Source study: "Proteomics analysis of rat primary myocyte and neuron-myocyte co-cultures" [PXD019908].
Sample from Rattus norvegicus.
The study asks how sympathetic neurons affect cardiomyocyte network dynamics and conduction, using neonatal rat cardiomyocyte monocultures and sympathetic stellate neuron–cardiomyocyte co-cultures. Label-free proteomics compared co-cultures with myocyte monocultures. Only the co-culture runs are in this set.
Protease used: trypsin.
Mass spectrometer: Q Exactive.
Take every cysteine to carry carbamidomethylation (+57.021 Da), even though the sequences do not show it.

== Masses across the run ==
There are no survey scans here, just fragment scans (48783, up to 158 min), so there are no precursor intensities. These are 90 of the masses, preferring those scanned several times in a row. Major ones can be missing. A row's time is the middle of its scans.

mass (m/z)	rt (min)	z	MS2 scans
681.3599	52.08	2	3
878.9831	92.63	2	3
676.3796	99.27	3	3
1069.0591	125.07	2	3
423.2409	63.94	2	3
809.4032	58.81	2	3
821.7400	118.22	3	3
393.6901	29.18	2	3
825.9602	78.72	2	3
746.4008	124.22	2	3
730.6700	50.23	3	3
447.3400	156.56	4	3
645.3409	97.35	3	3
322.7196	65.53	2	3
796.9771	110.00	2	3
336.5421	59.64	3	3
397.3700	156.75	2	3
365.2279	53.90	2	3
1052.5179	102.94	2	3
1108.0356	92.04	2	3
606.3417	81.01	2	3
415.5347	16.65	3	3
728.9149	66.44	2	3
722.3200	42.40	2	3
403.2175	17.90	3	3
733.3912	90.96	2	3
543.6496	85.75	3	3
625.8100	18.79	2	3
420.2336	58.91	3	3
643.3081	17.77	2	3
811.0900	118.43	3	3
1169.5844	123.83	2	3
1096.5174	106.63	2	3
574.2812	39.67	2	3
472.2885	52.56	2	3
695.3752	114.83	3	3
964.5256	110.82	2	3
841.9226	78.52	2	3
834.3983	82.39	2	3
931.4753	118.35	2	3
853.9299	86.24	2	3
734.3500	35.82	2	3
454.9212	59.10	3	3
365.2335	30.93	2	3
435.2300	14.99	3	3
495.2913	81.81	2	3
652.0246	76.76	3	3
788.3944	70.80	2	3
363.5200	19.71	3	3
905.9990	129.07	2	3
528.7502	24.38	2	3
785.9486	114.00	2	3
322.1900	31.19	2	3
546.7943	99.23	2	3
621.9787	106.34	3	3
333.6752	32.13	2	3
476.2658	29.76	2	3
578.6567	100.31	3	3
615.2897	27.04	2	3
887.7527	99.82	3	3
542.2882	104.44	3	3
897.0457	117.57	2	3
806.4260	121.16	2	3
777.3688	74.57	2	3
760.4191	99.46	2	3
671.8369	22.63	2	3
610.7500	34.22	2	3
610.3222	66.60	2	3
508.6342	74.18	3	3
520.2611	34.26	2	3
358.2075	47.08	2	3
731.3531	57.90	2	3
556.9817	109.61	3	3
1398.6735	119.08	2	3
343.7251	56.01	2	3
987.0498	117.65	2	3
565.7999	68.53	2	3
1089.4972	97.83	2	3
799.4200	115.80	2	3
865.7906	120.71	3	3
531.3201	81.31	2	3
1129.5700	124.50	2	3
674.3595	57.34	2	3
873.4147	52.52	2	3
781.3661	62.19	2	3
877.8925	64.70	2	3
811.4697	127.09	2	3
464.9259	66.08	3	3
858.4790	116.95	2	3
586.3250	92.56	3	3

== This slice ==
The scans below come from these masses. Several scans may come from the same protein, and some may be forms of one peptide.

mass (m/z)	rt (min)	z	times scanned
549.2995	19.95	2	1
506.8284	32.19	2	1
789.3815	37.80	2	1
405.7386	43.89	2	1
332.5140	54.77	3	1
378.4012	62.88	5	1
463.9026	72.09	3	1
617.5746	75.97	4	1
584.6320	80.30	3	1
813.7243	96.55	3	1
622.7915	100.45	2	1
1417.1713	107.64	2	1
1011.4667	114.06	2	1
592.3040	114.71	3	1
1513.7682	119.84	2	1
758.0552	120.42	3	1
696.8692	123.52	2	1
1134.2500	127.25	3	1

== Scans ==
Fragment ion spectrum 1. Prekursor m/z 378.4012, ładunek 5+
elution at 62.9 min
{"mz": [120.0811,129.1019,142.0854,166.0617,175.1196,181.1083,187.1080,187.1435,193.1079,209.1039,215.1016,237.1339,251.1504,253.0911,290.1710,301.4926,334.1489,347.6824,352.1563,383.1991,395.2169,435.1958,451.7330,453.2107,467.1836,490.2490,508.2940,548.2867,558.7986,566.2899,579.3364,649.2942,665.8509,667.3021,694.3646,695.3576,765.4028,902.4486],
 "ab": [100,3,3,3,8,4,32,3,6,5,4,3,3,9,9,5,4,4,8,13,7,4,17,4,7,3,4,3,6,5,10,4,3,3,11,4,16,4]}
Assigned peaks: 175.1196 y1 +R; 508.2940 y4 +VSF; 209.1039 b2 +AH; 579.3364 b5 +LKE; 290.1710 b5(2+); 765.4028 b7 +EG; 383.1991 b7(2+); 181.1083 a2; 187.1080 int. VS; 120.0811 immonium F
Likeliest peptide: AHLKEEGM[Oxidation]NALGLVSFR [90%]
Source protein: RCG36899 (rCG_36899, A6HUC1)

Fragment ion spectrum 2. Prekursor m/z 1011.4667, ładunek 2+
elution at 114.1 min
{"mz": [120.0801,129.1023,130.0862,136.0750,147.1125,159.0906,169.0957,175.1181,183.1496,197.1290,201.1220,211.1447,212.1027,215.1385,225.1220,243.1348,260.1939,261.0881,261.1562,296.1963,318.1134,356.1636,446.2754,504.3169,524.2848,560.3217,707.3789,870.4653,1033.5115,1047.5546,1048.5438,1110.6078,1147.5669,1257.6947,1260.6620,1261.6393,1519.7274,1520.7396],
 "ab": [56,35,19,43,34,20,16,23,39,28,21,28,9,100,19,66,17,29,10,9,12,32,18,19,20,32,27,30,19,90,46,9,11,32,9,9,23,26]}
Assigned peaks: 147.1125 y1 +K; 260.1939 y2 +I; 446.2754 y3 +W; 560.3217 y4 +N; 707.3789 y5 +F; 870.4653 y6 +Y; 1033.5115 y7 +Y; 1147.5669 y8 +N; 1260.6620 y9 +L; 1519.7274 y12 +GSD; 243.1348 b2 +EL; 129.1023 y1-H2O; 130.0862 y1-NH3; 225.1220 b2-H2O; 356.1636 b3-H2O; 215.1385 a2; 318.1134 int. MEG; 120.0801 immonium F; 136.0750 immonium Y; 159.0906 immonium W; 1520.7396 y12 iso1
Likeliest peptide: ELMEGSDLNYYFNWIK [99%]
Source protein: V-type proton ATPase subunit H (Atp6v1h, A0A0G2K9J2)

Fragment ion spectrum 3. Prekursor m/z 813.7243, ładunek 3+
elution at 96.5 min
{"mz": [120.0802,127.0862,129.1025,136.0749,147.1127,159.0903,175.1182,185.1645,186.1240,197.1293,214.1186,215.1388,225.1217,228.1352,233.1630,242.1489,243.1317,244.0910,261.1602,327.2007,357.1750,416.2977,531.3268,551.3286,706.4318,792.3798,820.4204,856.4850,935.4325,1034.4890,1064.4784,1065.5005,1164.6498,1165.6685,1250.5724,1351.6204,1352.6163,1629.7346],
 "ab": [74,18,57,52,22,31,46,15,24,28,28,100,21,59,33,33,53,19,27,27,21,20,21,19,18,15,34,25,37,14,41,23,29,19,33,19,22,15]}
Assigned peaks: 175.1182 y1 +R; 416.2977 y3 +KI; 531.3268 y4 +D; 820.4204 y7 +SSD; 935.4325 y8 +D; 1064.4784 y9 +E; 1250.5724 y10 +W; 1351.6204 y11 +T; 1629.7346 y13 +DY; 243.1317 b2 +EL; 225.1217 b2-H2O; 551.3286 b5-H2O; 215.1388 a2; 186.1240 int. NV-CO; 214.1186 int. NV; 228.1352 int. LN; 242.1489 int. IQ; 244.0910 int. QD; 327.2007 int. LNV; 357.1750 int. IQD; 136.0749 immonium Y; 159.0903 immonium W; 1352.6163 y11 iso1
Likeliest peptide: ELLNVIQDYTWEDSSDDKIR [99%]
Source protein: VPS35 endosomal protein-sorting factor-like (Vps35l, Q5XI83)

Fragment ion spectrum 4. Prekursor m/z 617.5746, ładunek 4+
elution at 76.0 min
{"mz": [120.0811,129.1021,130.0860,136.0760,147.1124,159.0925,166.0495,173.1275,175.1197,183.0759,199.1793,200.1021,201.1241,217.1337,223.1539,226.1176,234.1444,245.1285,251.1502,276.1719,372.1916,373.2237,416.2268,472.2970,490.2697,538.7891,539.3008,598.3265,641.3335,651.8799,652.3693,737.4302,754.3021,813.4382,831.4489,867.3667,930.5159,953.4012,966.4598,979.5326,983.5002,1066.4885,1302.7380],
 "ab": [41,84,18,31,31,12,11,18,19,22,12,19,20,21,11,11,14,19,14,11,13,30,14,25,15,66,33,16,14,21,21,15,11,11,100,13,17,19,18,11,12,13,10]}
Assigned peaks: 147.1124 y1 +K; 234.1444 y2 +S; 831.4489 y8; 416.2268 y8(2+); 930.5159 y9 +V; 1302.7380 y12 +PFK; 651.8799 y12(2+); 200.1021 b2 +AQ; 953.4012 b9; 1066.4885 b10 +I; 129.1021 y1-H2O; 130.0860 y1-NH3; 813.4382 y8-H2O; 183.0759 b2-NH3; 373.2237 int. PFK; 120.0811 immonium F
Likeliest peptide: AQDEGHLSDIVPFKVPGKDTVSK [90%]
Source protein: Trifunctional enzyme subunit beta, mitochondrial (Hadhb, Q60587)

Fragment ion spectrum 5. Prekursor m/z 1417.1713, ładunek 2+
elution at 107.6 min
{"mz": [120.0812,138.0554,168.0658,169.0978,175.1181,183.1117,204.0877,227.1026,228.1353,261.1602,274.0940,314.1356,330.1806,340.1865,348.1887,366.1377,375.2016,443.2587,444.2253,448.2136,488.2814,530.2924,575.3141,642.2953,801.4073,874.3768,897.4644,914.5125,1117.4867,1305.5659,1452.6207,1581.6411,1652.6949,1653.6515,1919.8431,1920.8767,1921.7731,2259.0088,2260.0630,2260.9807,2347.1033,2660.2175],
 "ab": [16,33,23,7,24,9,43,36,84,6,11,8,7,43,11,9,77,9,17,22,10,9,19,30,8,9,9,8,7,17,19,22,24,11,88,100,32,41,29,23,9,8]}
Assigned peaks: 175.1181 y1 +R; 448.2136 y4 +SAD; 642.2953 y6 +GH; 874.3768 y8 +TM; 1117.4867 y10 +NE; 1305.5659 y12 +ST; 1452.6207 y13 +F; 1581.6411 y14 +E; 1652.6949 y15 +A; 1919.8431 y18 +PAV; 2259.0088 y21 +PEL; 228.1353 b2 +LN; 375.2016 b3 +F; 488.2814 b4 +L; 575.3141 b5 +S; 801.4073 b7 +PE; 914.5125 b8 +L; 897.4644 b8-NH3; 169.0978 int. PA; 227.1026 int. PE; 261.1602 int. FL; 314.1356 int. SPE; 330.1806 int. FLS-H2O; 340.1865 int. PEL; 348.1887 int. FLS; 120.0812 immonium F
Likeliest peptide: LNFLSPELPAVAEFSTNETMGHSADR [99%]
Source protein: Trifunctional enzyme subunit beta, mitochondrial (Hadhb, Q60587)

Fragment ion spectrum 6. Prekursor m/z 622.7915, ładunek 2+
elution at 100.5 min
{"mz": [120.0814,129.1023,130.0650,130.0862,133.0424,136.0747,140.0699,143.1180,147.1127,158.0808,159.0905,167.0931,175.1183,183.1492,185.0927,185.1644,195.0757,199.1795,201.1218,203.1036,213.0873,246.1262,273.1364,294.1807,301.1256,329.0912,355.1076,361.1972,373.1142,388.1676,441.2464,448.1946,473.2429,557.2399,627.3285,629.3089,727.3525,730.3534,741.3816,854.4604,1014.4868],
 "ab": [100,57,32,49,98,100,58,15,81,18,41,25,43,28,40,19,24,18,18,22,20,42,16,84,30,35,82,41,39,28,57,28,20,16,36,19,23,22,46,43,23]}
Assigned peaks: 147.1127 y1 +K; 294.1807 y2 +F; 441.2464 y3 +F; 627.3285 y4 +W; 854.4604 y6 +LN; 1014.4868 y7 +C; 129.1023 y1-H2O; 130.0862 y1-NH3; 213.0873 b2-H2O; 373.1142 b3-H2O; 203.1036 a2; 388.1676 int. CLN; 448.1946 int. NWF; 120.0814 immonium F; 133.0424 immonium C(cam); 159.0905 immonium W
Likeliest peptide: ETCLNWFFK [99%]
Source protein: VPS35 endosomal protein-sorting factor-like (Vps35l, Q5XI83)

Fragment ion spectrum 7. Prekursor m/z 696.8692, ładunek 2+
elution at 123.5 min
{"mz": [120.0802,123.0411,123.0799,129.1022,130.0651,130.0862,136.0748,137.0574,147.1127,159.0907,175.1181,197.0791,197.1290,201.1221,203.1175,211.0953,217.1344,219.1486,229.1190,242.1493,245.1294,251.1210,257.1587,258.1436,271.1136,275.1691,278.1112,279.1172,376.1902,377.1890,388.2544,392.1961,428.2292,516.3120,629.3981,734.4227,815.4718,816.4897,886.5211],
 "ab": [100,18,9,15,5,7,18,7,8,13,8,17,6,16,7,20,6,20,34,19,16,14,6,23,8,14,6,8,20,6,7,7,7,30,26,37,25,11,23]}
Assigned peaks: 147.1127 y1 +K; 275.1691 y2 +Q; 388.2544 y3 +I; 516.3120 y5 +GA; 629.3981 y6 +L; 815.4718 y7 +W; 886.5211 y8 +A; 229.1190 b2 +LD; 376.1902 b3 +F; 129.1022 y1-H2O; 130.0862 y1-NH3; 257.1587 y2-H2O; 258.1436 y2-NH3; 201.1221 a2; 242.1493 int. IQ; 251.1210 int. FM-CO; 279.1172 int. FM; 428.2292 int. AWLG; 120.0802 immonium F; 159.0907 immonium W
Likeliest peptide: LDFMAWLGAIQK [99%]
Source protein: Arf-GAP with Rho-GAP domain, ANK repeat and PH domain-containing protein 1 (Arap1, A0A8I6AQA1)

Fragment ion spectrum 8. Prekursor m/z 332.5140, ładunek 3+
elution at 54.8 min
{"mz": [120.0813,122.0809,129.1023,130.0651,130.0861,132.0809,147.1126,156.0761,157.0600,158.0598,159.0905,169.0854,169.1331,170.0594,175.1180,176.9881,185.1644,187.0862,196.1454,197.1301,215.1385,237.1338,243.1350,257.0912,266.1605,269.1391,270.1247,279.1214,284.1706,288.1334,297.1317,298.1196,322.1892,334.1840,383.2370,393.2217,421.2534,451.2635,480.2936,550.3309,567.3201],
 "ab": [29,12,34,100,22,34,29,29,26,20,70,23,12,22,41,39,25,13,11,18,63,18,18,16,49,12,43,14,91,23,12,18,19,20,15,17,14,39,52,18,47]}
Assigned peaks: 147.1126 y1 +K; 284.1706 y2 +H; 383.2370 y3 +V; 480.2936 y4 +P; 567.3201 y5 +S; 243.1350 b2 +LE; 129.1023 y1-H2O; 130.0861 y1-NH3; 266.1605 y2-H2O; 215.1385 a2; 334.1840 int. PVH; 159.0905 immonium W
Likeliest peptide: LEWSPVHK [99%]
Source protein: V-type proton ATPase subunit H (Atp6v1h, A0A0G2K9J2)

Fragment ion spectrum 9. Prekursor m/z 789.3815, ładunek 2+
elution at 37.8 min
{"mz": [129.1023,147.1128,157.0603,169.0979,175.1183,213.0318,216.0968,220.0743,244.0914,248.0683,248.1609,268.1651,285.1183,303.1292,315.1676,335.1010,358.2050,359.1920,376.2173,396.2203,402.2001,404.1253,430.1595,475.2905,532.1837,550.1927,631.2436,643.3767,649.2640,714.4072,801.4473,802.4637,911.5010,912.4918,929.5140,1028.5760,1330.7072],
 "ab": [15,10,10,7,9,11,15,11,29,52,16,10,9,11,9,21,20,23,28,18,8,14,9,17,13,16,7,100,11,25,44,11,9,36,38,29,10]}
Assigned peaks: 147.1128 y1 +K; 248.1609 y2 +T; 376.2173 y3 +Q; 475.2905 y4 +V; 643.3767 y6 +PA; 714.4072 y7 +A; 801.4473 y8 +S; 929.5140 y9 +Q; 1028.5760 y10 +V; 1330.7072 y13 +SSQ; 248.0683 b2 +SC; 335.1010 b3 +S; 550.1927 b5 +SQ; 649.2640 b6 +V; 129.1023 y1-H2O; 358.2050 y3-H2O; 359.1920 y3-NH3; 911.5010 y9-H2O; 912.4918 y9-NH3; 404.1253 b4-H2O; 532.1837 b5-H2O; 631.2436 b6-H2O; 220.0743 a2; 169.0979 int. AP; 216.0968 int. SQ; 268.1651 int. PAV; 285.1183 int. SSQ-H2O; 303.1292 int. SSQ; 315.1676 int. SQV; 402.2001 int. SSQV
Likeliest peptide: SCSSQVQSAPAVQTK [99%]
Source protein: Trifunctional enzyme subunit beta, mitochondrial (Hadhb, Q60587)

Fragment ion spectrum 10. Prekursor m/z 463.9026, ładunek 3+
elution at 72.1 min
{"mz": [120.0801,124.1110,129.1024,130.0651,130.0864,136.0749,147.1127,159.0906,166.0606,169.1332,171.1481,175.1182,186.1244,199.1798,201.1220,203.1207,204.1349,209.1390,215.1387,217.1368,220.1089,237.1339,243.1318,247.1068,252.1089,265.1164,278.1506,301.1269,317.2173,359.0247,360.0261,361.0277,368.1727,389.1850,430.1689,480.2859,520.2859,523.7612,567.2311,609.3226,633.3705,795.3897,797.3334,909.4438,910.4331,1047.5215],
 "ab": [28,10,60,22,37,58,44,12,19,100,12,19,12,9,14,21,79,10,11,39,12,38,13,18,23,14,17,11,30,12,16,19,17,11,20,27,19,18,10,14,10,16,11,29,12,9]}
Assigned peaks: 147.1127 y1 +K; 204.1349 y2 +G; 317.2173 y3 +L; 480.2859 y4 +Y; 609.3226 y5 +E; 795.3897 y6 +W; 909.4438 y7 +N; 523.7612 y8(2+) +H; 910.4331 b7; 129.1024 y1-H2O; 130.0864 y1-NH3; 186.1244 y2-H2O; 217.1368 a2; 368.1727 int. MVH; 430.1689 int. NWE; 567.2311 int. HNWE; 136.0749 immonium Y; 159.0906 immonium W
Likeliest peptide: LMVHNWEYLGK [99%]
Source protein: V-type proton ATPase subunit H (Atp6v1h, A0A0G2K9J2)

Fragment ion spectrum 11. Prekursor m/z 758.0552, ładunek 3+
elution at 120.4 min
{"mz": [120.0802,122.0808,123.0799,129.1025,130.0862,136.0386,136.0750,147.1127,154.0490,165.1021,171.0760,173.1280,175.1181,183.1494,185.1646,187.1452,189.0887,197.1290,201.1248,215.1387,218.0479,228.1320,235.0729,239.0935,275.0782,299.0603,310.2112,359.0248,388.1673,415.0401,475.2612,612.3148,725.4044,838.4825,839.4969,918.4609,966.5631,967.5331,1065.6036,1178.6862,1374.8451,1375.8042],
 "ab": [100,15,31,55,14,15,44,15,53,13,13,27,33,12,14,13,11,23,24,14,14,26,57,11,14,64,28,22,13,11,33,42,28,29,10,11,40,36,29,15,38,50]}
Assigned peaks: 175.1181 y1 +R; 475.2612 y4 +SVN; 612.3148 y5 +H; 725.4044 y6 +I; 838.4825 y7 +L; 966.5631 y8 +Q; 1065.6036 y9 +V; 1178.6862 y10 +L; 1374.8451 y12 +PV; 235.0729 b2 +SM[Oxidation]; 171.0760 b2-CH4SO; 310.2112 int. PVL; 120.0802 immonium F
Likeliest peptide: SM[Oxidation]FCNLEPVLVQLIHSVNR [99%]
Source protein: VPS35 endosomal protein-sorting factor-like (Vps35l, Q5XI83)

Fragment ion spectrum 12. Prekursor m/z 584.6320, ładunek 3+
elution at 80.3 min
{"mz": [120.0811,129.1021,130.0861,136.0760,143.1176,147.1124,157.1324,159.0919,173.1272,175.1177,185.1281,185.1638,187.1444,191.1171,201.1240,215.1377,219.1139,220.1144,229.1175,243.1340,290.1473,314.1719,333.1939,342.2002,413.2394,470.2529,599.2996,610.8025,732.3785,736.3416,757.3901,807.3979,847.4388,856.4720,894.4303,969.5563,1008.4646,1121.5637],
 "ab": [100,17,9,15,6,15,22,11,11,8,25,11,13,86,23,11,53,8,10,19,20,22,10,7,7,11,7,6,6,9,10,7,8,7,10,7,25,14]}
Assigned peaks: 147.1124 y1 +K; 333.1939 y2 +W; 470.2529 y3 +H; 599.2996 y4 +E; 736.3416 y5 +H; 807.3979 y6 +A; 894.4303 y7 +S; 1008.4646 y8 +N; 1121.5637 y9 +I; 610.8025 y10(2+) +V; 219.1139 b2 +AF; 290.1473 b3 +A; 129.1021 y1-H2O; 130.0861 y1-NH3; 191.1171 a2; 157.1324 int. AL-CO; 185.1281 int. AL; 201.1240 int. EV-CO; 229.1175 int. EV; 243.1340 int. LE; 314.1719 int. ALE; 413.2394 int. ALEV; 120.0811 immonium F; 159.0919 immonium W
Likeliest peptide: AFALEVINSAHEHWK [99%]
Source protein: inorganic diphosphatase (Ppa2, A6HVU8)

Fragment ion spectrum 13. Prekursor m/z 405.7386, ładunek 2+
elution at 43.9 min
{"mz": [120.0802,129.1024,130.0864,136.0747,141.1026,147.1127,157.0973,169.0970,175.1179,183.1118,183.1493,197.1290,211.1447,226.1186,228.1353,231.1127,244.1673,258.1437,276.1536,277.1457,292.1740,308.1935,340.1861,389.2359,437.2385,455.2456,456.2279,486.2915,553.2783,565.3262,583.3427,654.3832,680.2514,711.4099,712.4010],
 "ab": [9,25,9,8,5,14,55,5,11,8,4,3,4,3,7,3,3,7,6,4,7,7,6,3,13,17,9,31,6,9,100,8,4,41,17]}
Assigned peaks: 147.1127 y1 +K; 276.1536 y2 +E; 389.2359 y3 +L; 486.2915 y4 +P; 583.3427 y5 +P; 292.1740 y5(2+); 654.3832 y6 +A; 711.4099 y7 +G; 157.0973 b2 +VG; 228.1353 b3 +A; 130.0864 y1-NH3; 258.1437 y2-H2O; 565.3262 y5-H2O; 129.1024 a2; 141.1026 int. AP-CO; 169.0970 int. AP; 183.1493 int. PL-CO; 211.1447 int. PL; 226.1186 int. GAP; 340.1861 int. PLE; 437.2385 int. PPLE
Likeliest peptide: VGAPPLEK [99%]
Source protein: Trifunctional enzyme subunit beta, mitochondrial (Hadhb, Q60587)

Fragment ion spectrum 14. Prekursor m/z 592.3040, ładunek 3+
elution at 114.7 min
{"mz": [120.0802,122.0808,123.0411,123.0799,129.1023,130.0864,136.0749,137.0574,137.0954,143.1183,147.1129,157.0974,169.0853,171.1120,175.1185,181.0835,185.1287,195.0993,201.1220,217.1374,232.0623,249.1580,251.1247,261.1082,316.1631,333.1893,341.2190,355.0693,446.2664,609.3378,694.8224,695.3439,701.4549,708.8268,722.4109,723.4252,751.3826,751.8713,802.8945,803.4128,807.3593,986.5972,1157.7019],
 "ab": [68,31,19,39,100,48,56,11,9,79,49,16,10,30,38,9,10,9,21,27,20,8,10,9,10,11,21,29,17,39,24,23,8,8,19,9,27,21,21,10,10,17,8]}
Assigned peaks: 175.1185 y1 +R; 333.1893 y3 +AS; 446.2664 y4 +L; 609.3378 y5 +Y; 722.4109 y6 +L; 807.3593 b7; 316.1631 y3-NH3; 136.0749 immonium Y
Likeliest peptide: KYPSMEAMLLYLASR isolated at M+2 [90%]
Source protein: Arf-GAP with Rho-GAP domain, ANK repeat and PH domain-containing protein 1 (Arap1, A0A8I6AQA1)

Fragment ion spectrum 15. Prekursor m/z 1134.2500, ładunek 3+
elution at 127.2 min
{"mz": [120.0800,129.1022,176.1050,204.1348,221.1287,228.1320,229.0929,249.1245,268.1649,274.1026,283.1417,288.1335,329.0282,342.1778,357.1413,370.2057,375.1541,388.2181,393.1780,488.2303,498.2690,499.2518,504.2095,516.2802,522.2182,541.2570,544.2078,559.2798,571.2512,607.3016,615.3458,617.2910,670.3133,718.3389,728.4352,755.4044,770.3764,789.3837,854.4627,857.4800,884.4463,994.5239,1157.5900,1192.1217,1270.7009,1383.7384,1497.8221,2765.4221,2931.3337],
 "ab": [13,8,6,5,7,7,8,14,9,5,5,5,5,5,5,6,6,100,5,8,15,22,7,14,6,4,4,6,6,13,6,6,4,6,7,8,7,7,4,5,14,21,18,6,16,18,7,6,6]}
Assigned peaks: 204.1348 y2 +GK; 388.2181 y4 +PS; 516.2802 y5 +Q; 615.3458 y6 +V; 728.4352 y7 +L; 857.4800 y8 +E; 994.5239 y9 +H; 1157.5900 y10 +Y; 1270.7009 y11 +I; 1383.7384 y12 +I; 2765.4221 y25; 249.1245 b2 +FT; 393.1780 b4 +GS; 522.2182 b5 +E; 129.1022 y1-H2O; 370.2057 y4-H2O; 498.2690 y5-H2O; 499.2518 y5-NH3; 288.1335 b3-H2O; 504.2095 b5-H2O; 617.2910 b6-H2O; 789.3837 b8-H2O; 221.1287 a2; 229.0929 int. NN; 274.1026 int. GSE; 342.1778 int. NNL; 375.1541 int. TGSE; 120.0800 immonium F
Likeliest peptide: FTGSELATLVNNLNDAQDIIIYHELVQPSGK isolated at M+1 [35%] or FTGSELATLVNNLN[Deamidated]DAQDIIIYHELVQPSGK [15%] or FTGSELATLVN[Deamidated]NLNDAQDIIIYHELVQPSGK [15%] or FTGSELATLVNN[Deamidated]LNDAQDIIIYHELVQPSGK [15%]
Source protein: Very low-density lipoprotein receptor (Vldlr, P98166)

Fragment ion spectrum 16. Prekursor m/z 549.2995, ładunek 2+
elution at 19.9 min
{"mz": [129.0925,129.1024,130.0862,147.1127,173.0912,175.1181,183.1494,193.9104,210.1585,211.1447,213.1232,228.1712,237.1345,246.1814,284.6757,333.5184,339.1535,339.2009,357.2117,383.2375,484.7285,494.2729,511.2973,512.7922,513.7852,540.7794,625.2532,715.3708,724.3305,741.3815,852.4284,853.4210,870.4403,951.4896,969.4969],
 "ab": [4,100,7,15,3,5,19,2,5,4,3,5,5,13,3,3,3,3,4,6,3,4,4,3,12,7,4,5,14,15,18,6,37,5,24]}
Assigned peaks: 147.1127 y1 +K; 246.1814 y2 +V; 383.2375 y3 +H; 511.2973 y4 +Q; 741.3815 y6 +TE; 870.4403 y7 +E; 969.4969 y8 +V; 228.1712 b2 +KV; 357.2117 b3 +E; 715.3708 b6 +TEQ; 852.4284 b7 +H; 951.4896 b8 +V; 129.1024 y1-H2O; 130.0862 y1-NH3; 494.2729 y4-NH3; 853.4210 y7-NH3; 210.1585 b2-H2O; 211.1447 b2-NH3; 339.2009 b3-H2O; 540.7794 precursor-NH3(2+); 237.1345 int. HV
Likeliest peptide: KVETEQHVK [99%]
Source protein: Arf-GAP with Rho-GAP domain, ANK repeat and PH domain-containing protein 1 (Arap1, A0A8I6AQA1)

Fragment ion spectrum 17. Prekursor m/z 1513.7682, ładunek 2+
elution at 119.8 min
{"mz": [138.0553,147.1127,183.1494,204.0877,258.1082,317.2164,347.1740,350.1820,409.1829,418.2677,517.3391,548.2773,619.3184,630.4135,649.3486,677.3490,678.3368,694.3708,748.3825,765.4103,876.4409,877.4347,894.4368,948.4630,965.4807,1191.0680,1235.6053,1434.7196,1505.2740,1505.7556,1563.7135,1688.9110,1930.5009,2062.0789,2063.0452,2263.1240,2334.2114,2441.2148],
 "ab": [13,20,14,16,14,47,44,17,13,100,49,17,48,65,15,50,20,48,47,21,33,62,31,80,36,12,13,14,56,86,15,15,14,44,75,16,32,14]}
Assigned peaks: 147.1127 y1 +K; 317.2164 y3 +GI; 418.2677 y4 +T; 517.3391 y5 +V; 630.4135 y6 +L; 1688.9110 y15; 2062.0789 y18 +PEF; 347.1740 b3 +QFA; 694.3708 b6 +PIH; 765.4103 b7 +A; 894.4368 b8 +E; 965.4807 b9 +A; 677.3490 b6-NH3; 748.3825 b7-NH3; 876.4409 b8-H2O; 877.4347 b8-NH3; 948.4630 b9-NH3; 1434.7196 b13-NH3; 1505.2740 precursor-NH3(2+); 258.1082 int. EQ; 409.1829 int. HAEA; 619.3184 int. PIHAEA
Likeliest peptide: QFAPIHAEAPEFIEMSVEQEILVTGIK [90%]
Source protein: ATP synthase F(1) complex catalytic subunit beta, mitochondrial (Atp5f1b, P10719)

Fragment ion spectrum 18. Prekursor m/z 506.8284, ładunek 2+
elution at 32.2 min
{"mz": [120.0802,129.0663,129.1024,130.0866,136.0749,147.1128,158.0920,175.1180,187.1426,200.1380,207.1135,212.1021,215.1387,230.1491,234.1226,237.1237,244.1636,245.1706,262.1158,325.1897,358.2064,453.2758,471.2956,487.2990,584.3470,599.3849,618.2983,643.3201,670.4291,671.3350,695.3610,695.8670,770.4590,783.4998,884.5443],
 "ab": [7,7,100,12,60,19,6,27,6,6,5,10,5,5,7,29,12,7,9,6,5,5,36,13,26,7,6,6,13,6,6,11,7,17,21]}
Assigned peaks: 147.1128 y1 +K; 471.2956 y4 +PNL; 599.3849 y5 +K; 670.4291 y6 +A; 783.4998 y7 +L; 884.5443 y8 +T; 230.1491 b2 +KT; 129.1024 y1-H2O; 130.0866 y1-NH3
Likeliest peptide: KTLAKPNLK [99%]
Source protein: Trifunctional enzyme subunit beta, mitochondrial (Hadhb, Q60587)

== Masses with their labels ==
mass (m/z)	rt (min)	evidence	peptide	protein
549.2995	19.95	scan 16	KVETEQHVK	Arap1
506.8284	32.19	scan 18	KTLAKPNLK	Hadhb
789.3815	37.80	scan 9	SCSSQVQSAPAVQTK	Hadhb
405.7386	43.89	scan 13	VGAPPLEK	Hadhb
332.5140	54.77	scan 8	LEWSPVHK	Atp6v1h
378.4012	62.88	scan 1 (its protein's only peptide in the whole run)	AHLKEEGM[Oxidation]NALGLVSFR	RCG36899 (A6HUC1) (rests on one peptide)
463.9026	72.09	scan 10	LMVHNWEYLGK	Atp6v1h
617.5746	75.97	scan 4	AQDEGHLSDIVPFKVPGKDTVSK	Hadhb
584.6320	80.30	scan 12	AFALEVINSAHEHWK	Ppa2
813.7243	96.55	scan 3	ELLNVIQDYTWEDSSDDKIR	Vps35l
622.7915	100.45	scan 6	ETCLNWFFK	Vps35l
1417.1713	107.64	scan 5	LNFLSPELPAVAEFSTNETMGHSADR	Hadhb
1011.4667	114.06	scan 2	ELMEGSDLNYYFNWIK	Atp6v1h
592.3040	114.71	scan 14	KYPSMEAMLLYLASR isolated at M+2	Arap1
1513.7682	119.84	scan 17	QFAPIHAEAPEFIEMSVEQEILVTGIK	Atp5f1b
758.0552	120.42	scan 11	SM[Oxidation]FCNLEPVLVQLIHSVNR	Vps35l
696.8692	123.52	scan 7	LDFMAWLGAIQK	Arap1
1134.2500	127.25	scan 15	FTGSELATLVNNLNDAQDIIIYHELVQPSGK isolated at M+1 (uncertain)	Vldlr

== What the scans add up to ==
- Scans 2, 8 and 10: 3 peptides of V-type proton ATPase subunit H (Atp6v1h, A0A0G2K9J2). These scans cover residues 154-169, 364-371 and 459-469 of its 483 residues.
- Scans 3, 6 and 11: 3 peptides of VPS35 endosomal protein-sorting factor-like (Vps35l, Q5XI83). These scans cover residues 275-283, 635-653 and 773-792 of its 936 residues.
- Scans 4, 5, 9, 13 and 18: 5 peptides of Trifunctional enzyme subunit beta, mitochondrial (Hadhb, Q60587). These scans cover residues 28-42, 45-53, 205-230, 256-278 and 410-417 of its 475 residues.
- Scans 7, 14 and 16: 3 peptides of Arf-GAP with Rho-GAP domain, ANK repeat and PH domain-containing protein 1 (Arap1, A0A8I6AQA1). These scans cover residues 944-955, 1188-1196 and 1262-1276 of its 1454 residues.